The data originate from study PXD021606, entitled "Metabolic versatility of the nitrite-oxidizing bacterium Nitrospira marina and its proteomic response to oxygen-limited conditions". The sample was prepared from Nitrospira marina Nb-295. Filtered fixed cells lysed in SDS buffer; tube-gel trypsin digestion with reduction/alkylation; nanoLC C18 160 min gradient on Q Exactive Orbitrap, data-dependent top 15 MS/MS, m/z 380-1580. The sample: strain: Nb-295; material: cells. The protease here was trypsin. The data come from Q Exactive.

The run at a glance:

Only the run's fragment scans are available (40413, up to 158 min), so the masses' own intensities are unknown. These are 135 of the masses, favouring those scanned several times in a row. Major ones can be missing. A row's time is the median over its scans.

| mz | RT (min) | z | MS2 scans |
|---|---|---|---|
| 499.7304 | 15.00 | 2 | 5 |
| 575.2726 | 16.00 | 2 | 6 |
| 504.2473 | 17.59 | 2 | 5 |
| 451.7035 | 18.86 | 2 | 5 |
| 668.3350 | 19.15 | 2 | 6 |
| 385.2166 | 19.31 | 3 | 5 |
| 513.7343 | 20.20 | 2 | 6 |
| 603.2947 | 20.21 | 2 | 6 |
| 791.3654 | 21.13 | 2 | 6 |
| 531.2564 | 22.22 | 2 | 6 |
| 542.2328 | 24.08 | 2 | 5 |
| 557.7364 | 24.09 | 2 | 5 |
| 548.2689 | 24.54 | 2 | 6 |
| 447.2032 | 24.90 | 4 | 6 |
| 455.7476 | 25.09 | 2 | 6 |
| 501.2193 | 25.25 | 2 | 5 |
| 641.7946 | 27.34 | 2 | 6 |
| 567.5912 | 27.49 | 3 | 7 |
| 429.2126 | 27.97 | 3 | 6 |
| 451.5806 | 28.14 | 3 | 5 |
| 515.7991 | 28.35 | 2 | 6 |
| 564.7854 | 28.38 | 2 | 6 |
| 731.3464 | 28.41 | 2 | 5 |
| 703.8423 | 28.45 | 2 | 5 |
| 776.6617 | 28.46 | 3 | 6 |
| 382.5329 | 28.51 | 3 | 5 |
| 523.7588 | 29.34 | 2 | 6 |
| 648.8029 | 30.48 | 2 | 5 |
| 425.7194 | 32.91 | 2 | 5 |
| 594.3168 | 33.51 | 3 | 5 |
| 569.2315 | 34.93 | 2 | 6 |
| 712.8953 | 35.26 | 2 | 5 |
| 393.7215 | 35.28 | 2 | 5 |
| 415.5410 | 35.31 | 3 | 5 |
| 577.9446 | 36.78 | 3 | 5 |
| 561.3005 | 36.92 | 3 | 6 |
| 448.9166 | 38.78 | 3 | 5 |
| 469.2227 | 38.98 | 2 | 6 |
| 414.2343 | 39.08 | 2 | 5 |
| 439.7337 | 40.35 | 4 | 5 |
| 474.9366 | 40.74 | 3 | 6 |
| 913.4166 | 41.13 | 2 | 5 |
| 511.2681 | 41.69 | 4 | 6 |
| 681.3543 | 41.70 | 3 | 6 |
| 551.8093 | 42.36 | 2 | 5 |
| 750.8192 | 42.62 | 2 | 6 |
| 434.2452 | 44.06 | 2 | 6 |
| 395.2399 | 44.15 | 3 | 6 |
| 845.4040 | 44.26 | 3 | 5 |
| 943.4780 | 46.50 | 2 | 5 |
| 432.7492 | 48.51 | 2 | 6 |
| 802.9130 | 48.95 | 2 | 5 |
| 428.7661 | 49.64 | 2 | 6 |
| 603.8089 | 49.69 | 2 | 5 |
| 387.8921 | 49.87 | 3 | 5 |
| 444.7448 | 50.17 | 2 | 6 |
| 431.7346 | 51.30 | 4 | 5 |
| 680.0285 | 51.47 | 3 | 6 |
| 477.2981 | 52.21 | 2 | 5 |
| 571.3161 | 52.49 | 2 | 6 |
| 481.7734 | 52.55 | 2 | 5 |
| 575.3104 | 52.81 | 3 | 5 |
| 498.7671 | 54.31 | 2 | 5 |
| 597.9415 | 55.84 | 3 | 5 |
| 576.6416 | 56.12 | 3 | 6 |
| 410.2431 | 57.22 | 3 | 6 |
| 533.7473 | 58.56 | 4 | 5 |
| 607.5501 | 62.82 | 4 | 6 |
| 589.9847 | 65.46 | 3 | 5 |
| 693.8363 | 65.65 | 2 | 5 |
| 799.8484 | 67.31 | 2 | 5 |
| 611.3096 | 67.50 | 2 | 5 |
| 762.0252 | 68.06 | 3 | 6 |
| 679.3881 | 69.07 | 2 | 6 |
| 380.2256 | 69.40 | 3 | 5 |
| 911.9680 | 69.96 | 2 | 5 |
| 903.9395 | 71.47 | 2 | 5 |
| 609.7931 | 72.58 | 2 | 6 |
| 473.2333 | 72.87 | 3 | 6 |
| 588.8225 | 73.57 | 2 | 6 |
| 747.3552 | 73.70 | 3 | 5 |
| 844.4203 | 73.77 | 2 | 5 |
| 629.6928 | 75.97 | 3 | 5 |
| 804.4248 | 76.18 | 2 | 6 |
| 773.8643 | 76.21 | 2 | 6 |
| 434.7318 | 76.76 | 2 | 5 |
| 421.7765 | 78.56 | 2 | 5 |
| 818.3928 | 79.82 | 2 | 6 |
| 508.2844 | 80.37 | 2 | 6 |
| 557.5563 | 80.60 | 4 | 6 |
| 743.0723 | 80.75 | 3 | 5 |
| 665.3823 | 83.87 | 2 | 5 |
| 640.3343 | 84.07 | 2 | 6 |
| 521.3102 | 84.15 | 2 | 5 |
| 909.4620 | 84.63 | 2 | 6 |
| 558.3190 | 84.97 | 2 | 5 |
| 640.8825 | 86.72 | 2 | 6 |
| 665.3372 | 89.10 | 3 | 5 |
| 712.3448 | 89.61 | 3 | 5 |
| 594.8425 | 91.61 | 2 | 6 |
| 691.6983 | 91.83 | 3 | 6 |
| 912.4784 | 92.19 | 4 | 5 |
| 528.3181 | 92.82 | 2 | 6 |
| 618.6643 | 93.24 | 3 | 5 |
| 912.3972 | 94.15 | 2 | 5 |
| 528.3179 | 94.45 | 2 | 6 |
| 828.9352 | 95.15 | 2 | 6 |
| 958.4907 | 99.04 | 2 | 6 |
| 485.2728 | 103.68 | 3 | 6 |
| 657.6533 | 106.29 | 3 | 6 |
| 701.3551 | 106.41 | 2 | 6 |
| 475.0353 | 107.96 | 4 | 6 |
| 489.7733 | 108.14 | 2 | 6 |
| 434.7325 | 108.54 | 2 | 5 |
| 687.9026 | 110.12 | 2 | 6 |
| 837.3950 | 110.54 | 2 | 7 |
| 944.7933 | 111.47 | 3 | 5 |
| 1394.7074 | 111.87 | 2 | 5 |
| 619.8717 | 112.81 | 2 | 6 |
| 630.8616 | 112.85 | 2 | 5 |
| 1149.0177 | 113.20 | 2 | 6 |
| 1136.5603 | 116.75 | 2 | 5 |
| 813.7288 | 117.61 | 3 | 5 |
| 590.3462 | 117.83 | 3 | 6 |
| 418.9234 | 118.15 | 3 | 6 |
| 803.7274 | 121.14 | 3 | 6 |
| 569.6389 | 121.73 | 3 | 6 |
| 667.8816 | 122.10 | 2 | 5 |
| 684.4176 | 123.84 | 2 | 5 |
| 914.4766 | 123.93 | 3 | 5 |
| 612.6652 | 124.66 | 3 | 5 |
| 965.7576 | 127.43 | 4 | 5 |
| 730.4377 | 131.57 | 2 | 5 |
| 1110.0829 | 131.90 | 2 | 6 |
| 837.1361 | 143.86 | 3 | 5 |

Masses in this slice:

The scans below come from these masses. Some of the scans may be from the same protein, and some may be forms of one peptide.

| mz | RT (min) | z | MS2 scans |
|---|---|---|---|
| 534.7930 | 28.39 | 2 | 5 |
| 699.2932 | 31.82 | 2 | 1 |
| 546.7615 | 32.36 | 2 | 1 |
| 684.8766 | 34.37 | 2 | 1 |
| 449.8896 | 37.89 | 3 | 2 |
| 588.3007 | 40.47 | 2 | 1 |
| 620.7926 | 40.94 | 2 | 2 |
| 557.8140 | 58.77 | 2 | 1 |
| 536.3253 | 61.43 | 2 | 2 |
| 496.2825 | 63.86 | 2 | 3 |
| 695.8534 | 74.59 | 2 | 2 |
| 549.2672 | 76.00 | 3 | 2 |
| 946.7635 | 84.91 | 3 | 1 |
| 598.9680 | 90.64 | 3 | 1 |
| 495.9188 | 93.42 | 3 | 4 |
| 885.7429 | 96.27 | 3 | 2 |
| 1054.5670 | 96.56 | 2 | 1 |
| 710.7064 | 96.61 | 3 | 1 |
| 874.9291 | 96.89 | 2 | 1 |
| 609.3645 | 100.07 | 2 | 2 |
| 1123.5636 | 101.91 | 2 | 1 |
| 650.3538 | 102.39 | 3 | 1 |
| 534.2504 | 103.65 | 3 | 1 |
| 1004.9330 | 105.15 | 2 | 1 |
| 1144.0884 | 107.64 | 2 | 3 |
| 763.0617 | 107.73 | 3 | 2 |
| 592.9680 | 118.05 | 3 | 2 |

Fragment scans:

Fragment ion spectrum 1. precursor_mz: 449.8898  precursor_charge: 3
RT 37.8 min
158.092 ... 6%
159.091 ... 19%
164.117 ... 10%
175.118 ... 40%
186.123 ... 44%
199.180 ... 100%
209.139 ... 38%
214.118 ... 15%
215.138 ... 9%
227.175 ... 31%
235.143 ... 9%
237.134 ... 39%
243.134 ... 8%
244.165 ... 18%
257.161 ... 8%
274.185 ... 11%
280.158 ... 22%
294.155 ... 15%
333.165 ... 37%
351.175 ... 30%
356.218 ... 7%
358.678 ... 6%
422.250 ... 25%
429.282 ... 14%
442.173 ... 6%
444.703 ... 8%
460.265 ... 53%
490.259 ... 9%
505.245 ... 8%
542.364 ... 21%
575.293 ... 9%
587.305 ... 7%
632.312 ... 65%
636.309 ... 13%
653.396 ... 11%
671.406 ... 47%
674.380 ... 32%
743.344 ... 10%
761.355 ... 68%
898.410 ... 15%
Candidate: HVNVHEGDWVR (confidence 99%)
From: DNA-directed RNA polymerase subunit beta' (rpoC, D8PCU5, Nitrospira defluvii)
Annotated peaks: 158.092 y1-NH3; 159.091 imm. W; 175.118 y1; 186.123 int. VN-CO; 209.139 a2; 214.118 int. VN; 237.134 b2; 257.161 y2-NH3; 274.185 y2; 294.155 b5²⁺; 333.165 b3-H2O; 351.175 b3; 358.678 b6²⁺; 444.703 b8²⁺; 460.265 y3; 575.293 y4; 587.305 b5; 632.312 y5; 743.344 y6-H2O; 761.355 y6; 898.410 y7

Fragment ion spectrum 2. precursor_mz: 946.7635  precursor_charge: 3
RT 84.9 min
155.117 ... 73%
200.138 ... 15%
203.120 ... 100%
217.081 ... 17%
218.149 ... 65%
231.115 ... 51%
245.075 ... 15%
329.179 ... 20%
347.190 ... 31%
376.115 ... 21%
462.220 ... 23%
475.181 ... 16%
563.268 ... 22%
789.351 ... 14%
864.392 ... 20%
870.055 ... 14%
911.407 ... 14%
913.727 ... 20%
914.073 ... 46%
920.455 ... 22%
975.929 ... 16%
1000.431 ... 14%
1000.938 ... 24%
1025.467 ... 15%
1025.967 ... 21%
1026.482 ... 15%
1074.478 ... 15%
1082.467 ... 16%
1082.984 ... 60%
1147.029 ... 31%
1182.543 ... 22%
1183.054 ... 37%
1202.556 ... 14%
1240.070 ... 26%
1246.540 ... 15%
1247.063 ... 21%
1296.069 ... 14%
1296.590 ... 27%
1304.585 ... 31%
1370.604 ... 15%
Candidate: VMEDAKN(deam)VENDRYAFSEYISEEAK (confidence 98%)
From: 2-oxoacid:ferredoxin oxidoreductase, beta subunit (forB, A0A0K2G8D4, Nitrospira moscoviensis)
Annotated peaks: 200.138 y2-H2O; 203.120 a2; 217.081 int. SE; 218.149 y2; 231.115 b2; 245.075 int. ED; 329.179 y3-H2O; 347.190 y3; 376.115 int. MED; 475.181 b4; 563.268 y5; 789.351 b7; 870.055 y22³⁺; 911.407 y15²⁺; 975.929 y16²⁺; 1000.431 b17²⁺; 1000.938 b17²⁺+i; 1025.467 y17²⁺; 1025.967 y17²⁺+i; 1074.478 y18-NH3²⁺; 1082.984 y18²⁺; 1147.029 y19²⁺; 1182.543 y20²⁺; 1183.054 y20²⁺+i; 1202.556 y10; 1240.070 y21²⁺; 1246.540 b11; 1296.069 y22-NH3²⁺; 1304.585 y22²⁺

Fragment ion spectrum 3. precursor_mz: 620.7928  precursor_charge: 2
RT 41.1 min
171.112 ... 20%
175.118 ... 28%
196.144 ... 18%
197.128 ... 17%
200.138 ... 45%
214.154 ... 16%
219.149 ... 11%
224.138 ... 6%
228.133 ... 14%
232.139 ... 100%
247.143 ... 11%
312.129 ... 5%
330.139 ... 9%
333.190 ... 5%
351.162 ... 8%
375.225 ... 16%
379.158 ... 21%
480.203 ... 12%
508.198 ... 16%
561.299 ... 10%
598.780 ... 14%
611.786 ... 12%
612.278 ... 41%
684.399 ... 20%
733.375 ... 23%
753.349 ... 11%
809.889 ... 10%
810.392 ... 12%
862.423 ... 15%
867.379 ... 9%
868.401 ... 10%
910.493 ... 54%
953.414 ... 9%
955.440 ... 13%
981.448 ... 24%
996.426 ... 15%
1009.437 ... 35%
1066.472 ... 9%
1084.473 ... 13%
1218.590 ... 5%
Candidate: NLEEGTITEGR + a sodium ion in place of a proton (+21.982 Da) (site open) (confidence 90%)
From: Small ribosomal subunit protein bS1 (rpsA, A0A0K2G782, Nitrospira moscoviensis)
Annotated peaks: 175.118 y1; 200.138 a2; 228.133 b2; 232.139 y2; 351.162 a3; 379.158 b3; 480.203 a4; 508.198 b4; 611.786 prec-H2O²⁺; 612.278 prec-NH3²⁺; 733.375 y7; 862.423 y8; 981.448 a9; 996.426 y9-NH3; 1009.437 b9; 1066.472 b10

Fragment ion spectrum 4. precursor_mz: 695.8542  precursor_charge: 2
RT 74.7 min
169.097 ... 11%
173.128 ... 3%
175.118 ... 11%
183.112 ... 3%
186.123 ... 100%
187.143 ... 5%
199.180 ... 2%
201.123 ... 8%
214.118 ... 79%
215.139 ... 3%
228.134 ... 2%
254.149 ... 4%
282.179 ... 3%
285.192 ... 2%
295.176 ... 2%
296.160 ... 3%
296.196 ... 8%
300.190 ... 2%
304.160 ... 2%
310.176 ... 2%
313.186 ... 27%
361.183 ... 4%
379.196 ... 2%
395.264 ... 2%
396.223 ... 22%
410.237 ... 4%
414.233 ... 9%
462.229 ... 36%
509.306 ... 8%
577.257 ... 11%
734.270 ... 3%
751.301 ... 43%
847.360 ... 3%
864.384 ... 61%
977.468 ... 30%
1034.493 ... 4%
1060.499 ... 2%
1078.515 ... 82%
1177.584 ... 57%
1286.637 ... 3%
Candidate: NVVTILC(pam)DTGER (confidence 90%)
From: cysteine synthase (cysK, D8PE91, Nitrospira defluvii)
Annotated peaks: 173.128 int. VT-CO; 175.118 y1; 183.112 int. VT-H2O; 186.123 a2; 187.143 int. TI-CO; 201.123 int. VT; 214.118 b2; 215.139 int. TI; 282.179 int. VVT-H2O; 285.192 a3; 295.176 b3-H2O; 296.160 b3-NH3; 300.190 int. VVT; 304.160 y2; 313.186 b3; 361.183 y3; 396.223 b4-H2O; 414.233 b4; 462.229 y4; 509.306 b5-H2O; 577.257 y5; 734.270 y6-NH3; 751.301 y6; 847.360 y7-NH3; 864.384 y7; 977.468 y8; 1060.499 y9-H2O; 1078.515 y9; 1177.584 y10

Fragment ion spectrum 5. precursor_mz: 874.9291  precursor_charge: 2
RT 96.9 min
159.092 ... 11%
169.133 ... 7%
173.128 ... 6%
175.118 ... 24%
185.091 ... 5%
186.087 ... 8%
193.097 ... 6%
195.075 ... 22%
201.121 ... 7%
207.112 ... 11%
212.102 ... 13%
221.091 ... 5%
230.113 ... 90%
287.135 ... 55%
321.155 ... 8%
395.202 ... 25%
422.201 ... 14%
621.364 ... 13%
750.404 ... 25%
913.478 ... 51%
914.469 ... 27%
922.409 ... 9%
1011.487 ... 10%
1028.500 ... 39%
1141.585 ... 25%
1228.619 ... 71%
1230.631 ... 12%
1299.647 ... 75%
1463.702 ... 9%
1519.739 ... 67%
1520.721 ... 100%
Candidate: TQGYASLDYELLGYR (confidence 99%)
From: Elongation factor 4 (lepA, A0A0K2GGF0, Nitrospira moscoviensis)
Annotated peaks: 173.128 int. SL-CO; 175.118 y1; 186.087 int. QG; 193.097 int. GY-CO; 201.121 int. SL; 212.102 b2-H2O; 221.091 int. GY; 230.113 b2; 287.135 b3; 321.155 y2-NH3; 395.202 y3; 621.364 y5; 750.404 y6; 913.478 y7; 1028.500 y8; 1141.585 y9; 1228.619 y10; 1299.647 y11; 1519.739 y13

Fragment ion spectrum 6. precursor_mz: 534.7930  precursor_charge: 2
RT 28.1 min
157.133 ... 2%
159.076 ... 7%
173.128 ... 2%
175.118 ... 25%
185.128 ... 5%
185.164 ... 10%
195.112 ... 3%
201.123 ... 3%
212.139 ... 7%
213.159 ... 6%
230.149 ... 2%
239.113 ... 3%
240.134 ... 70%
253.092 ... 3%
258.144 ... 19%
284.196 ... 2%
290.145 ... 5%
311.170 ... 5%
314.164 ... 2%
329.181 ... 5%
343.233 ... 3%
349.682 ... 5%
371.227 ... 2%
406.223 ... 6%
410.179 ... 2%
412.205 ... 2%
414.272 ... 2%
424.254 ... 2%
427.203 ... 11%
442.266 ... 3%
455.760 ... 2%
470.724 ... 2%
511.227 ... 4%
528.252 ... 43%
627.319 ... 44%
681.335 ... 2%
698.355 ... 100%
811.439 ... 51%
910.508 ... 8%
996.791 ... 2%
Candidate: GTVIAVTHDR (confidence 99%)
From: Energy-dependent translational throttle protein EttA (ettA, A0ABM8QRQ6, Nitrospira defluvii)
Annotated peaks: 157.133 int. IA-CO; 159.076 b2; 173.128 int. TV-CO; 175.118 y1; 185.128 int. IA; 185.164 int. VI-CO; 201.123 int. TV; 213.159 int. VI; 230.149 a3; 239.113 int. TH; 240.134 b3-H2O; 253.092 int. HD; 258.144 b3; 284.196 int. VIA; 290.145 y2; 314.164 y5²⁺; 343.233 a4; 349.682 y6²⁺; 371.227 b4; 406.223 y7²⁺; 410.179 y3-NH3; 414.272 a5; 424.254 b5-H2O; 427.203 y3; 442.266 b5; 455.760 y8²⁺; 511.227 y4-NH3; 528.252 y4; 627.319 y5; 681.335 y6-NH3; 698.355 y6; 811.439 y7; 910.508 y8

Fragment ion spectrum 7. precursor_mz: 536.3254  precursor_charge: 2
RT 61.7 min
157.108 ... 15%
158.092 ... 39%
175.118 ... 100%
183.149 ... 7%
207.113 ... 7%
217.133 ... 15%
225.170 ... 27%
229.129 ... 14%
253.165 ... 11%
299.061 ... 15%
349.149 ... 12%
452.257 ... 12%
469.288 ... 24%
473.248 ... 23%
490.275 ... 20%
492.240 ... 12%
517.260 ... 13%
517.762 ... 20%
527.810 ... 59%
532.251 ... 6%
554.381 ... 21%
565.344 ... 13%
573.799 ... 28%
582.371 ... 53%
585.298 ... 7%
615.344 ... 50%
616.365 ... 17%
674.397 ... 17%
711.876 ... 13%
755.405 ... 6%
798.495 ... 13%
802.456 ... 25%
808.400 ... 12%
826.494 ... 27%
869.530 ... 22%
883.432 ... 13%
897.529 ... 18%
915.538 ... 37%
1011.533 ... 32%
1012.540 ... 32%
Candidate: RLQALPFAR (confidence 99%)
From: RNA polymerase-binding transcription factor DksA (NITMOv2_2359, A0A0K2GD30, Nitrospira moscoviensis)
Annotated peaks: 157.108 y1-H2O; 158.092 y1-NH3; 175.118 y1; 229.129 y2-NH3; 253.165 b2-NH3; 452.257 b4-NH3; 469.288 b4; 473.248 y4-NH3; 490.275 y4; 527.810 prec-NH3²⁺; 565.344 b5-NH3; 582.371 b5; 674.397 y6; 798.495 a7; 802.456 y7; 826.494 b7; 869.530 a8; 897.529 b8; 915.538 y8

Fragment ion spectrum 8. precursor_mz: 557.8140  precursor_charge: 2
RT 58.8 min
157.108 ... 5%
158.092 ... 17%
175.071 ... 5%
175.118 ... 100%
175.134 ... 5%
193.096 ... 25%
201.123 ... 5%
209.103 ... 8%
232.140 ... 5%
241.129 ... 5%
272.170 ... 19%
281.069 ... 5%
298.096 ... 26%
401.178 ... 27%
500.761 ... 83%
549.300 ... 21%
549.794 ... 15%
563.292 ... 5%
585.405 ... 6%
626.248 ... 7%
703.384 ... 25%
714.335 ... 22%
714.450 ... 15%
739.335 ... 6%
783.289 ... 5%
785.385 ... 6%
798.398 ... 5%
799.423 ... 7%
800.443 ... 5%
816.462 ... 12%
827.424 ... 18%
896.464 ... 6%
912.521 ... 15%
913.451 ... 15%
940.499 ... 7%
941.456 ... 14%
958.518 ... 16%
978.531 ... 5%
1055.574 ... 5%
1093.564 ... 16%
Candidate: REDELAILR (confidence 99%)
From: ATPase (NSPZN2_40772, A0ABM8S0B2, Nitrospira defluvii)
Annotated peaks: 157.108 y1-H2O; 158.092 y1-NH3; 175.118 y1; 401.178 b3; 549.300 prec-NH3²⁺; 585.405 y5; 714.335 b6; 714.450 y6; 799.423 a7; 827.424 b7; 940.499 b8; 958.518 y8

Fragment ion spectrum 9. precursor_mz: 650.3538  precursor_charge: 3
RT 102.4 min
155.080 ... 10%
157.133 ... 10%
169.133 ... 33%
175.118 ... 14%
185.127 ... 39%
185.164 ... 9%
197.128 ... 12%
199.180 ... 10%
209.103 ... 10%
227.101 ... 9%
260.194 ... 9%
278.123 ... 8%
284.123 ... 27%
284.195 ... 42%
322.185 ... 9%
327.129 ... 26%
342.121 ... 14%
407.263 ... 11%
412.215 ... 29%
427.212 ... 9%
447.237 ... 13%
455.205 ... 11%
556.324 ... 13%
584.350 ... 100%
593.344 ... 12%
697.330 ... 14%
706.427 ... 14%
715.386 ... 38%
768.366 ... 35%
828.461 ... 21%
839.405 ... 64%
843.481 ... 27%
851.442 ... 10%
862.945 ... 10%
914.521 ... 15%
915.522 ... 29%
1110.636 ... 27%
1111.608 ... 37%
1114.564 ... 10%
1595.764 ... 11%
Candidate: M(ox)GHIELAAPVAHIWFLK (confidence 98%)
From: DNA-directed RNA polymerase subunit beta' (rpoC, D8PCU5, Nitrospira defluvii)
Annotated peaks: 260.194 y2; 278.123 b3-CH4SO; 322.185 int. AHI; 342.121 b3; 407.263 y3; 427.212 a4; 447.237 int. IWF; 455.205 b4; 593.344 y4; 697.330 b6; 706.427 y5; 768.366 b7; 839.405 b8; 843.481 y6; 914.521 y7; 1110.636 y9

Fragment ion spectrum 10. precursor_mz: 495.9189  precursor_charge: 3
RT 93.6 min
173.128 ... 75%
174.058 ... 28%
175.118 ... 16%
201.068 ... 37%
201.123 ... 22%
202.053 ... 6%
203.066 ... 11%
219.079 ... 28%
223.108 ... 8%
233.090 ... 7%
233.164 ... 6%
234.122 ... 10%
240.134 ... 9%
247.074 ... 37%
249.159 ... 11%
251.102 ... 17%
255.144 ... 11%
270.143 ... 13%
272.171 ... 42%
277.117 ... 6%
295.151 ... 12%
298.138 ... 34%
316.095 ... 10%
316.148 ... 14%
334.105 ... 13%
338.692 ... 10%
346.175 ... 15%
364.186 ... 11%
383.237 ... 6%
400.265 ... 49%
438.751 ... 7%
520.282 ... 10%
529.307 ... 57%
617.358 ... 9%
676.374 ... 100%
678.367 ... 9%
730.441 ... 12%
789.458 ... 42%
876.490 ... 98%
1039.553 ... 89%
Candidate: M(ox)EGVYTLFEKPR (confidence 99%)
From: DNA-directed RNA polymerase subunit beta' (rpoC, D8PCU5, Nitrospira defluvii)
Annotated peaks: 175.118 y1; 255.144 y2-NH3; 272.171 y2; 316.095 b3-H2O; 334.105 b3; 338.692 y5²⁺; 346.175 int. VYT-H2O; 364.186 int. VYT; 383.237 y3-NH3; 400.265 y3; 529.307 y4; 676.374 y5; 789.458 y6

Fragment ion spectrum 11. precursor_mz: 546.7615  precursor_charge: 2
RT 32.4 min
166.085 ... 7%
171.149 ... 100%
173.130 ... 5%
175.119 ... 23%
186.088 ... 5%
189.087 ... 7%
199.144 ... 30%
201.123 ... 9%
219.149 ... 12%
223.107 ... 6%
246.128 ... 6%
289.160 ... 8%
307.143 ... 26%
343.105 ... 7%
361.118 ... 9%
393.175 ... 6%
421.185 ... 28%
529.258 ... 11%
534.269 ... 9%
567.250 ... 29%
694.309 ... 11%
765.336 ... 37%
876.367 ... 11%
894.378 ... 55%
Candidate: VVEAC(cam)LNC(cam)K (confidence 99%)
From: D-lactate dehydrogenase (cytochrome) (NITMOv2_1866, A0A0K2GBE0, Nitrospira moscoviensis)
Annotated peaks: 171.149 a2; 199.144 b2; 307.143 y2; 343.105 int. EAC(cam)-H2O; 361.118 int. EAC(cam); 421.185 y3; 534.269 y4; 765.336 y6; 876.367 y7-H2O; 894.378 y7

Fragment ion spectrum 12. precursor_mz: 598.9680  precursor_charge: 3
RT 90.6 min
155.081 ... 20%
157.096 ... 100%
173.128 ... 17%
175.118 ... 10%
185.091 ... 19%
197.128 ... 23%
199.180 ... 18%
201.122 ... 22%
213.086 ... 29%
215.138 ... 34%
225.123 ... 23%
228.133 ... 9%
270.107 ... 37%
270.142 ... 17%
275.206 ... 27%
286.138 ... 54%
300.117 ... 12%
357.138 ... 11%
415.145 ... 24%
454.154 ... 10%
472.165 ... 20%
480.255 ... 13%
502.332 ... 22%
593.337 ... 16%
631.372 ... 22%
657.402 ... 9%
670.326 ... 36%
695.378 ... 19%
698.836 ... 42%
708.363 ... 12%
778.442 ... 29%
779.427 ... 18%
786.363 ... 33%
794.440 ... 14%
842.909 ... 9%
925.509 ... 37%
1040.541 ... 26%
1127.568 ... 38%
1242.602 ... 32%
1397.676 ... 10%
Candidate: GVEIGAEGQTGLITYMR (confidence 35%)
From: DNA topoisomerase 1 (topA, A0ABM8QEH6, Nitrospira defluvii), if the peptide is right
Annotated peaks: 157.096 b2; 175.118 y1; 286.138 b3

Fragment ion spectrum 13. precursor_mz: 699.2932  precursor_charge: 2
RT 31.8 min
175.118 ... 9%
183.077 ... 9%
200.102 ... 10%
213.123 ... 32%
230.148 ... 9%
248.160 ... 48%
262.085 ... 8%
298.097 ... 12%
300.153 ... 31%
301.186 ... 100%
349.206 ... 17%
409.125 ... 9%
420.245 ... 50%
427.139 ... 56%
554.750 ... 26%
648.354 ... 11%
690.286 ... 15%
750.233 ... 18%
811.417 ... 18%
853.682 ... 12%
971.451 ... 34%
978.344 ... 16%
Candidate: unidentified

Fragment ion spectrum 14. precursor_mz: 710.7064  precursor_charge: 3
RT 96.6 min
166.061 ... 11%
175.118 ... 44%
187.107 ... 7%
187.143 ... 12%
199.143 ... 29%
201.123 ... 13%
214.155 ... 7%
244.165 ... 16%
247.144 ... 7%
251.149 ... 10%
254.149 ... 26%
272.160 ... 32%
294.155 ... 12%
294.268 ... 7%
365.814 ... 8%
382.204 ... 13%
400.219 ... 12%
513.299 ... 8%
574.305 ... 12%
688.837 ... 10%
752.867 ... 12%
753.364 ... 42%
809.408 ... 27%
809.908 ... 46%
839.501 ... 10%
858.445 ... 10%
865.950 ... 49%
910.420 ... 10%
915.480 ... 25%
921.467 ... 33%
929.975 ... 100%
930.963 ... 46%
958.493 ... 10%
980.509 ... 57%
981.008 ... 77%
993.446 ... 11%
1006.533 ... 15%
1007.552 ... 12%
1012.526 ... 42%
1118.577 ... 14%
Candidate: unassigned

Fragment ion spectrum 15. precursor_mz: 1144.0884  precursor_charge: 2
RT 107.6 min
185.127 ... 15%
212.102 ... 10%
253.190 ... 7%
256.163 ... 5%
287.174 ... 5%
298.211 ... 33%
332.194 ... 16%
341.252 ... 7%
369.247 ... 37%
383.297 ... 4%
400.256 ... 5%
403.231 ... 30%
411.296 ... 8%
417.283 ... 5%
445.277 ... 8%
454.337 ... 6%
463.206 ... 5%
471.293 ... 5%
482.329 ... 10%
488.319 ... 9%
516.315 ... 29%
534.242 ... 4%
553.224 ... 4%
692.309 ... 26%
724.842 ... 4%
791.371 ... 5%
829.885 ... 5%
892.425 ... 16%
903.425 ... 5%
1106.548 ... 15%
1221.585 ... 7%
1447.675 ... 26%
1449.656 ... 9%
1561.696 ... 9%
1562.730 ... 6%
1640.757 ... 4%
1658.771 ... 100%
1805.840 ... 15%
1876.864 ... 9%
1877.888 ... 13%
Candidate: LAIIAFPNPEDTITVGTAGC(pam)GR (confidence 70%)
From: a variant or close relative of 2-oxoacid:ferredoxin oxidoreductase, beta subunit (forB, A0A0K2G8D4, Nitrospira moscoviensis), if the peptide is right
Annotated peaks: 185.127 b2; 212.102 int. PN; 298.211 b3; 332.194 int. IAF; 369.247 int. AIIA; 383.297 a4; 411.296 b4; 445.277 int. IIAF; 454.337 a5; 463.206 y4; 482.329 b5; 534.242 y5; 553.224 int. PNPED; 692.309 y7; 791.371 y8; 829.885 y16²⁺; 892.425 y9; 903.425 y17²⁺; 1106.548 y11; 1221.585 y12; 1447.675 y14; 1561.696 y15; 1640.757 y16-H2O; 1658.771 y16; 1805.840 y17; 1876.864 y18

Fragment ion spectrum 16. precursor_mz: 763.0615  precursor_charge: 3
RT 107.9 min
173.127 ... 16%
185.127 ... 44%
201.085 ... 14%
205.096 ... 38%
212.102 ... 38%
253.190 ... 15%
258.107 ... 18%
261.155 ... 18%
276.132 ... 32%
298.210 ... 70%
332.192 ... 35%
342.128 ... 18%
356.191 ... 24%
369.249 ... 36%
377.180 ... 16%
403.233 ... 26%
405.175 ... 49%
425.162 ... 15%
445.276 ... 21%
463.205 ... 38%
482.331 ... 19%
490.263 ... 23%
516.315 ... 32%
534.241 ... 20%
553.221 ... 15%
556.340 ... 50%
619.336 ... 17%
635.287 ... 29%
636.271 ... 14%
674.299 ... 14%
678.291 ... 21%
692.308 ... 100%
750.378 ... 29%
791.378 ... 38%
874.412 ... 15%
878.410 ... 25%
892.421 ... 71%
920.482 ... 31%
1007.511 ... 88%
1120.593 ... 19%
Candidate: LAIIAFPNPEDTITVGTAGC(pam)GR (confidence 35%)
From: a variant or close relative of 2-oxoacid:ferredoxin oxidoreductase, beta subunit (forB, A0A0K2G8D4, Nitrospira moscoviensis), if the peptide is right
Annotated peaks: 185.127 b2; 298.210 b3; 332.192 int. IAF; 342.128 int. PED; 369.249 int. AIIA; 445.276 int. IIAF; 463.205 y4; 482.331 b5; 534.241 y5; 553.221 int. PNPED; 635.287 y6; 674.299 y7-H2O; 692.308 y7; 791.378 y8; 874.412 y9-H2O; 892.421 y9

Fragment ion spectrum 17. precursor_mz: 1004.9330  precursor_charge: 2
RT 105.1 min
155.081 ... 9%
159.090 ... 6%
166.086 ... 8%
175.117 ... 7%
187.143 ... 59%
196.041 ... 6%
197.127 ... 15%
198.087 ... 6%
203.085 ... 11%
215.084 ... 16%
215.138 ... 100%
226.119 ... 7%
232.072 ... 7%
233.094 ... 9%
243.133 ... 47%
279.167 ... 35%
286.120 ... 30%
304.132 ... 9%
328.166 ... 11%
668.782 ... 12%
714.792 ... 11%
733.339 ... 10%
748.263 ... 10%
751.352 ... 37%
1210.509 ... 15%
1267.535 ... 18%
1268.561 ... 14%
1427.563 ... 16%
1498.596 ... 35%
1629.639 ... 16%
Candidate: EILEEHPMC(cam)AGC(cam)AMTLF (confidence 99%)
From: a variant or close relative of 2-oxoacid:ferredoxin oxidoreductase, beta subunit (forB, A0A0K2G8D4, Nitrospira moscoviensis)
Annotated peaks: 166.086 y1; 203.085 int. AM; 215.084 int. MT-H2O; 215.138 a2; 232.072 int. C(cam)A; 233.094 int. MT; 243.133 b2; 279.167 y2; 286.120 int. AMT-H2O; 304.132 int. AMT; 733.339 b6-H2O; 751.352 b6; 1210.509 b10; 1267.535 b11; 1427.563 b12; 1498.596 b13; 1629.639 b14

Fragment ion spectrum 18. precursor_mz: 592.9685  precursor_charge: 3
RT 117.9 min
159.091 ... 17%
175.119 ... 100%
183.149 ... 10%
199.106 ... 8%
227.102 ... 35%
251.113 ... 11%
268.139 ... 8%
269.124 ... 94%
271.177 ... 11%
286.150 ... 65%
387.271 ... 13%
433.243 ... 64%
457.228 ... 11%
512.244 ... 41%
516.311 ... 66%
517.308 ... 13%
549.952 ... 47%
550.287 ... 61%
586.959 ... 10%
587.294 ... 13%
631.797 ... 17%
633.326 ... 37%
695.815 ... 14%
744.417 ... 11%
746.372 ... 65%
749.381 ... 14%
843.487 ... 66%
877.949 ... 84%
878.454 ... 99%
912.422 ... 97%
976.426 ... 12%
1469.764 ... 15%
Candidate: ERPEVWDVLDEVIR, carrying a sodium ion in place of a proton (+21.982 Da) at an undetermined site (confidence 90%)
From: DNA-directed RNA polymerase subunit beta' (rpoC, D8PCU5, Nitrospira defluvii)
Annotated peaks: 159.091 imm. W; 175.119 y1; 199.106 int. PE-CO; 227.102 int. PE; 268.139 b2-H2O; 269.124 b2-NH3; 271.177 y2-NH3; 286.150 b2; 387.271 y3; 457.228 int. VLDE; 512.244 b4; 516.311 y4; 549.952 y13³⁺; 550.287 y13³⁺+i; 586.959 prec-H2O³⁺; 587.294 prec-NH3³⁺; 633.326 y10²⁺; 695.815 b11²⁺; 744.417 y6; 746.372 y12²⁺; 843.487 y7

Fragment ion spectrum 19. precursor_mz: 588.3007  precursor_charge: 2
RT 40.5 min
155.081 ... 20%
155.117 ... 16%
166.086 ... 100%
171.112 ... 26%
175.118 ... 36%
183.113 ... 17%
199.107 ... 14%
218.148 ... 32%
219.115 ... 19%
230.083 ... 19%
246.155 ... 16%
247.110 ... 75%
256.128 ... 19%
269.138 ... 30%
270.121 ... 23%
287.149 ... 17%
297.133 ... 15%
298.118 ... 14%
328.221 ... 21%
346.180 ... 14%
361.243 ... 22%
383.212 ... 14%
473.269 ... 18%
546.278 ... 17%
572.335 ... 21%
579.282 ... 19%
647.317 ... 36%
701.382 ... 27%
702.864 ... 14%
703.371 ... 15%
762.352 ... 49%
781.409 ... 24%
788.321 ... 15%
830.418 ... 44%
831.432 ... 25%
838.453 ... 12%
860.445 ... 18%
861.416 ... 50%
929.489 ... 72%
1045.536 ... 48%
Candidate: VM(ox)VEEGPSIAK (confidence 99%)
From: L-aspartate oxidase (NSPZN2_10474, A0ABM8QGR8, Nitrospira defluvii)
Annotated peaks: 183.113 b2-CH4SO; 218.148 y2; 219.115 a2; 247.110 b2; 346.180 b3; 572.335 y6; 701.382 y7; 830.418 y8; 929.489 y9

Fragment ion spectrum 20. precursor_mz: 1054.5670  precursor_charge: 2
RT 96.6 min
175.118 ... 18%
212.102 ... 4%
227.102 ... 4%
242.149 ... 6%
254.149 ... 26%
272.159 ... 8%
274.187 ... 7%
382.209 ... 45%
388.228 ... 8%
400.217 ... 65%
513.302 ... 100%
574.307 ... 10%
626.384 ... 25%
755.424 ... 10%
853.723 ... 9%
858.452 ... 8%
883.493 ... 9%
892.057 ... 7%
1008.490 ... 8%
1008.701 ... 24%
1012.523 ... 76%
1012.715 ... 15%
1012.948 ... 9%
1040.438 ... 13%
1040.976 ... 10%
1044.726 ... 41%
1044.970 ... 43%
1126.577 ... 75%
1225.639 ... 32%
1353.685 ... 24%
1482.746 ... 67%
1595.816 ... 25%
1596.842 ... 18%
Candidate: ALSQILLPLQGAEDADQAVR (confidence 90%)
From: Putative Universal stress protein (NITMOv2_3831, A0A0K2GGY3, Nitrospira moscoviensis)
Annotated peaks: 175.118 y1; 242.149 int. QI; 254.149 b3-H2O; 272.159 b3; 274.187 y2; 382.209 b4-H2O; 400.217 b4; 513.302 b5; 626.384 b6; 1482.746 y14

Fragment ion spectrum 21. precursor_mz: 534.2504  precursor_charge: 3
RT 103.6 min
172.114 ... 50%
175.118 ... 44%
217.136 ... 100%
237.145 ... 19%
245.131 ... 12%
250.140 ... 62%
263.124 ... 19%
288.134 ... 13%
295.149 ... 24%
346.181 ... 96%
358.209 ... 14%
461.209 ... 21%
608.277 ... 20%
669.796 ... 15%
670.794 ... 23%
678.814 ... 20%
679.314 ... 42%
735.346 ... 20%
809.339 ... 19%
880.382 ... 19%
Candidate: MLQEAVDALFDNGR and a sodium ion in place of a proton (+21.982 Da), position not fixed by the fragments (confidence 90%)
From: DNA-directed RNA polymerase subunit beta' (rpoC, D8PCU5, Nitrospira defluvii)
Annotated peaks: 175.118 y1; 217.136 a2; 245.131 b2; 346.181 y3; 461.209 y4; 608.277 y5; 669.796 y12-H2O²⁺; 678.814 y12²⁺; 735.346 y13²⁺; 809.339 b7; 880.382 b8

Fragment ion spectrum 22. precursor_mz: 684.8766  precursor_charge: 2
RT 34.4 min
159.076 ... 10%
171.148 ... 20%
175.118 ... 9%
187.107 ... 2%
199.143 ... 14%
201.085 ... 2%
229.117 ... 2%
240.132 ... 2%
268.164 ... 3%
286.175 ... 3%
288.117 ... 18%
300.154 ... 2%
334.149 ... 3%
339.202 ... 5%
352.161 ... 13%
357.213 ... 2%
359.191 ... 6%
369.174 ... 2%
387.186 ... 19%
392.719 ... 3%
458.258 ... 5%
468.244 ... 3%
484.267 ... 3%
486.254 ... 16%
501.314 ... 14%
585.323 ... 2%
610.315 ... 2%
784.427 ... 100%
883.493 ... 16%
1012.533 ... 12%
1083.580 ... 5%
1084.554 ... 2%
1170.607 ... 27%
Candidate: VVSAEVPGEPTKR (confidence 99%)
From: NADH-quinone oxidoreductase subunit I (nuoI, A0A0K2G8Q5, Nitrospira moscoviensis)
Annotated peaks: 159.076 int. SA; 171.148 a2; 175.118 y1; 187.107 int. VS; 199.143 b2; 201.085 int. AE; 229.117 int. EV; 268.164 b3-H2O; 286.175 b3; 288.117 int. SAE; 300.154 int. AEV; 339.202 b4-H2O; 357.213 b4; 387.186 int. VSAE; 392.719 y7²⁺; 458.258 a5; 468.244 b5-H2O; 486.254 b5; 501.314 y4; 585.323 b6; 610.315 int. PGEPTK; 784.427 y7; 883.493 y8; 1012.533 y9; 1083.580 y10; 1170.607 y11

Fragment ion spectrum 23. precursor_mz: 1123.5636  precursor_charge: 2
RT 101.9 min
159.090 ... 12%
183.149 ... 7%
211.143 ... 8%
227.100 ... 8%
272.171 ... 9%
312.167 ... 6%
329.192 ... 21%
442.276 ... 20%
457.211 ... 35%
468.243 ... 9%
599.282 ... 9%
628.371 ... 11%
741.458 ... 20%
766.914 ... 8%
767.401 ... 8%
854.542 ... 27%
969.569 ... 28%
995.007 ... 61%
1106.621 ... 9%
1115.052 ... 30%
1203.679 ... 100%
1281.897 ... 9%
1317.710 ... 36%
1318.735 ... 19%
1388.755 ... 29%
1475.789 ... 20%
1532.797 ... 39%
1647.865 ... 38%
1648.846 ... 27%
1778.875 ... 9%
Candidate: AGEPLMDGSANPHDILDVLGPK (confidence 99%)
From: DNA-directed RNA polymerase subunit beta' (rpoC, D8PCU5, Nitrospira defluvii)
Annotated peaks: 183.149 int. PL-CO; 211.143 int. PL; 457.211 int. PLMD; 468.243 b5; 599.282 b6; 628.371 y6; 741.458 y7; 766.914 y15²⁺; 854.542 y8; 969.569 y9; 995.007 y19²⁺; 1106.621 y10; 1115.052 prec-NH3²⁺; 1203.679 y11; 1317.710 y12; 1388.755 y13; 1475.789 y14; 1532.797 y15; 1647.865 y16; 1778.875 y17

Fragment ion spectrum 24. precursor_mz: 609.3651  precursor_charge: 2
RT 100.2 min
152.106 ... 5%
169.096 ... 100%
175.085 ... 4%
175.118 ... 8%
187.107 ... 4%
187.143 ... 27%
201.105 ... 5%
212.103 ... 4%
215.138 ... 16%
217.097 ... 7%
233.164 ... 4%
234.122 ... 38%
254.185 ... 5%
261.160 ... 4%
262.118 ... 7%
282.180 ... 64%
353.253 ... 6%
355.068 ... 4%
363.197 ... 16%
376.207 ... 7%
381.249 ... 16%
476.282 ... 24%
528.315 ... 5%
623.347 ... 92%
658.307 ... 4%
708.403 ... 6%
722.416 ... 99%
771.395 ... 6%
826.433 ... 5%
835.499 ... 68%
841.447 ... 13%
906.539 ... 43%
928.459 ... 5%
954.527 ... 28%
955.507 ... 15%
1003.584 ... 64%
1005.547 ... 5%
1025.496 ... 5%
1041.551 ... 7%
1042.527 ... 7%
Candidate: LTPAIVFLTSR (confidence 99%)
From: Putative Helicase (C-terminal) (NITMOv2_2415, A0A0K2GCZ6, Nitrospira moscoviensis)
Annotated peaks: 169.096 int. PA; 175.118 y1; 187.143 a2; 215.138 b2; 233.164 int. FL-CO; 261.160 int. FL; 282.180 int. PAI; 363.197 y3; 381.249 int. PAIV; 476.282 y4; 528.315 int. PAIVF; 623.347 y5; 722.416 y6; 835.499 y7; 906.539 y8; 1003.584 y9

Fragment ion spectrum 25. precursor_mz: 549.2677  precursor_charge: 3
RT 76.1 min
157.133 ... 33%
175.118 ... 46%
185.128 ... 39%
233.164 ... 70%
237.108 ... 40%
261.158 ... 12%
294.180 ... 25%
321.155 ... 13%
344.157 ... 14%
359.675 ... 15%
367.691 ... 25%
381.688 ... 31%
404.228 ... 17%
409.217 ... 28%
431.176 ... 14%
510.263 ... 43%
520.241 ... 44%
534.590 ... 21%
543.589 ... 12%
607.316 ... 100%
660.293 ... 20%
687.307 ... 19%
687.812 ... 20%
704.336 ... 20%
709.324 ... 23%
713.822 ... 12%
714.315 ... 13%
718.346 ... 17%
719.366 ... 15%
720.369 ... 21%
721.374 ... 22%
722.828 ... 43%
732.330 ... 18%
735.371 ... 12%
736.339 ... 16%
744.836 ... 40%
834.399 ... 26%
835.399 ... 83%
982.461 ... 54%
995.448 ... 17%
Candidate: no reliable match

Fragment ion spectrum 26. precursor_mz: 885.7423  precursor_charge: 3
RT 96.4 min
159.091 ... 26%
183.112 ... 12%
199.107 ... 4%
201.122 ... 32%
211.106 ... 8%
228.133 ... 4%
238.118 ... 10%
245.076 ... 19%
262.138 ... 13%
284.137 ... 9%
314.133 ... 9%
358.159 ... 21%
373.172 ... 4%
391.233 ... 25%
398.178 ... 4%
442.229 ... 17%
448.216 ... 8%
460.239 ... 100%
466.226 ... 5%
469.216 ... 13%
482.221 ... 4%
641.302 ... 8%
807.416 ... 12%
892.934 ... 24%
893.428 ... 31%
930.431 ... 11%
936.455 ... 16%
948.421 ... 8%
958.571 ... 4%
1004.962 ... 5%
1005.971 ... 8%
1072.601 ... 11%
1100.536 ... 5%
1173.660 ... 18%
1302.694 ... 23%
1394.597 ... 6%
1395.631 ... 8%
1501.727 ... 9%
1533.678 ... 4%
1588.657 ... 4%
Candidate: DIGPTYIQAYTSC(cam)NIEYAIPTDK with a sodium ion in place of a proton (+21.982 Da); the site is not settled (confidence 40%)
From: a variant or close relative of 2-oxoacid:ferredoxin oxidoreductase, beta subunit (forB, A0A0K2G8D4, Nitrospira moscoviensis), if the peptide is right
Annotated peaks: 201.122 a2; 211.106 b2-H2O; 262.138 y2; 314.133 int. PTD; 442.229 y4-H2O; 460.239 y4; 466.226 b5-H2O; 807.416 y7; 948.421 y16²⁺; 1004.962 y17²⁺; 1533.678 y13

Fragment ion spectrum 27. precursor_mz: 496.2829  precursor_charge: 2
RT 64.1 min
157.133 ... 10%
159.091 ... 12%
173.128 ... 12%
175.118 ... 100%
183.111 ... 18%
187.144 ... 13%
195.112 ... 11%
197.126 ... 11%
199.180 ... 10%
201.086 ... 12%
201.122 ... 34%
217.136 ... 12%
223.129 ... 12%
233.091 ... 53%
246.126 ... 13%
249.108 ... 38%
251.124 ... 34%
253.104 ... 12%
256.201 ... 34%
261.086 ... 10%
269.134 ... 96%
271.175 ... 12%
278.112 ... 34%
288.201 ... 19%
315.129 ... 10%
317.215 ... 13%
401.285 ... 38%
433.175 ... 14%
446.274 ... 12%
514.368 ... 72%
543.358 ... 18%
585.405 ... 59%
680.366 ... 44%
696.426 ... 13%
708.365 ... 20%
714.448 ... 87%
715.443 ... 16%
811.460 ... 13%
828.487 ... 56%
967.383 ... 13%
Candidate: YNEALLIR (confidence 99%)
From: DNA topoisomerase 1 (topA, A0ABM8QEH6, Nitrospira defluvii)
Annotated peaks: 175.118 y1; 201.086 int. EA; 261.086 b2-NH3; 271.175 y2-NH3; 278.112 b2; 288.201 y2; 315.129 int. NEA; 401.285 y3; 514.368 y4; 585.405 y5; 714.448 y6; 811.460 y7-NH3; 828.487 y7

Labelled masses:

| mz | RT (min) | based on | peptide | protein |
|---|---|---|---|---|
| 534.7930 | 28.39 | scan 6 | GTVIAVTHDR | ettA |
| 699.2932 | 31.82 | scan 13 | unknown | - |
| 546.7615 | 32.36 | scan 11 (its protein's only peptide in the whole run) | VVEAC(cam)LNC(cam)K | D-lactate dehydrogenase (cytochrome) (A0A0K2GBE0) (rests on one peptide) |
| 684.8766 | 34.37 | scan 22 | VVSAEVPGEPTKR | nuoI |
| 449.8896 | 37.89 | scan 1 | HVNVHEGDWVR | rpoC |
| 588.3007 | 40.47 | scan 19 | VM(ox)VEEGPSIAK | L-aspartate oxidase (A0ABM8QGR8) |
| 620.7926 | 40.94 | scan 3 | NLEEGTITEGR with a sodium ion in place of a proton (+21.982 Da) (unlocalised) | rpsA |
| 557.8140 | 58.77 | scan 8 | REDELAILR | ATPase (A0ABM8S0B2) |
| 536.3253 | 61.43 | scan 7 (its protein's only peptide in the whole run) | RLQALPFAR | RNA polymerase-binding transcription factor DksA (A0A0K2GD30) (rests on one peptide) |
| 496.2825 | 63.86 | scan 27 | YNEALLIR | topA |
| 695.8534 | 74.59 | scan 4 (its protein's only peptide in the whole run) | NVVTILC(pam)DTGER | cysK (rests on one peptide) |
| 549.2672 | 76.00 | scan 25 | unknown | - |
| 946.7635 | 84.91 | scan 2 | VMEDAKN(deam)VENDRYAFSEYISEEAK | forB |
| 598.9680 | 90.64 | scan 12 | GVEIGAEGQTGLITYMR (only a guess) | topA, if the peptide is right |
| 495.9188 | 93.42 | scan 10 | M(ox)EGVYTLFEKPR | rpoC |
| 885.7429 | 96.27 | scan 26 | DIGPTYIQAYTSC(cam)NIEYAIPTDK and a sodium ion in place of a proton (+21.982 Da), position not fixed by the fragments (only a guess) | a variant or close relative of forB, if the peptide is right |
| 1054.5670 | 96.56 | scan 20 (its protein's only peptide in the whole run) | ALSQILLPLQGAEDADQAVR | Putative Universal stress protein (A0A0K2GGY3) (rests on one peptide) |
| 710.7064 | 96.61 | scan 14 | unknown | - |
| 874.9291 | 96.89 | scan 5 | TQGYASLDYELLGYR | lepA |
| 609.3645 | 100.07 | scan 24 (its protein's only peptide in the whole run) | LTPAIVFLTSR | Putative Helicase (C-terminal) (A0A0K2GCZ6) (rests on one peptide) |
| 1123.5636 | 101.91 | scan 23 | AGEPLMDGSANPHDILDVLGPK | rpoC |
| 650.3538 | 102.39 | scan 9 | M(ox)GHIELAAPVAHIWFLK | rpoC |
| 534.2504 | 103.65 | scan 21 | MLQEAVDALFDNGR with a sodium ion in place of a proton (+21.982 Da) (unlocalised) | rpoC |
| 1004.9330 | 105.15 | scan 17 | EILEEHPMC(cam)AGC(cam)AMTLF | a variant or close relative of forB |
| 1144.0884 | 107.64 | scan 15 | LAIIAFPNPEDTITVGTAGC(pam)GR (uncertain) | a variant or close relative of forB, if the peptide is right |
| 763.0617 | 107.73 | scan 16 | LAIIAFPNPEDTITVGTAGC(pam)GR (only a guess) | a variant or close relative of forB, if the peptide is right |
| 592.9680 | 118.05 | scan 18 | ERPEVWDVLDEVIR + a sodium ion in place of a proton (+21.982 Da) (site open) | rpoC |

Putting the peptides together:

- Scans 1, 9, 10, 18, 21 and 23: 6 peptides of DNA-directed RNA polymerase subunit beta' (rpoC, D8PCU5, Nitrospira defluvii). These scans cover residues 1-12, 102-118, 299-312, 405-418 and 1185-1217 of its 1396 residues.
- Scans 2 and 17: 2 peptides of 2-oxoacid:ferredoxin oxidoreductase, beta subunit (forB, A0A0K2G8D4, Nitrospira moscoviensis) or of its close relatives. Scans 15, 16 and 26 may belong here too.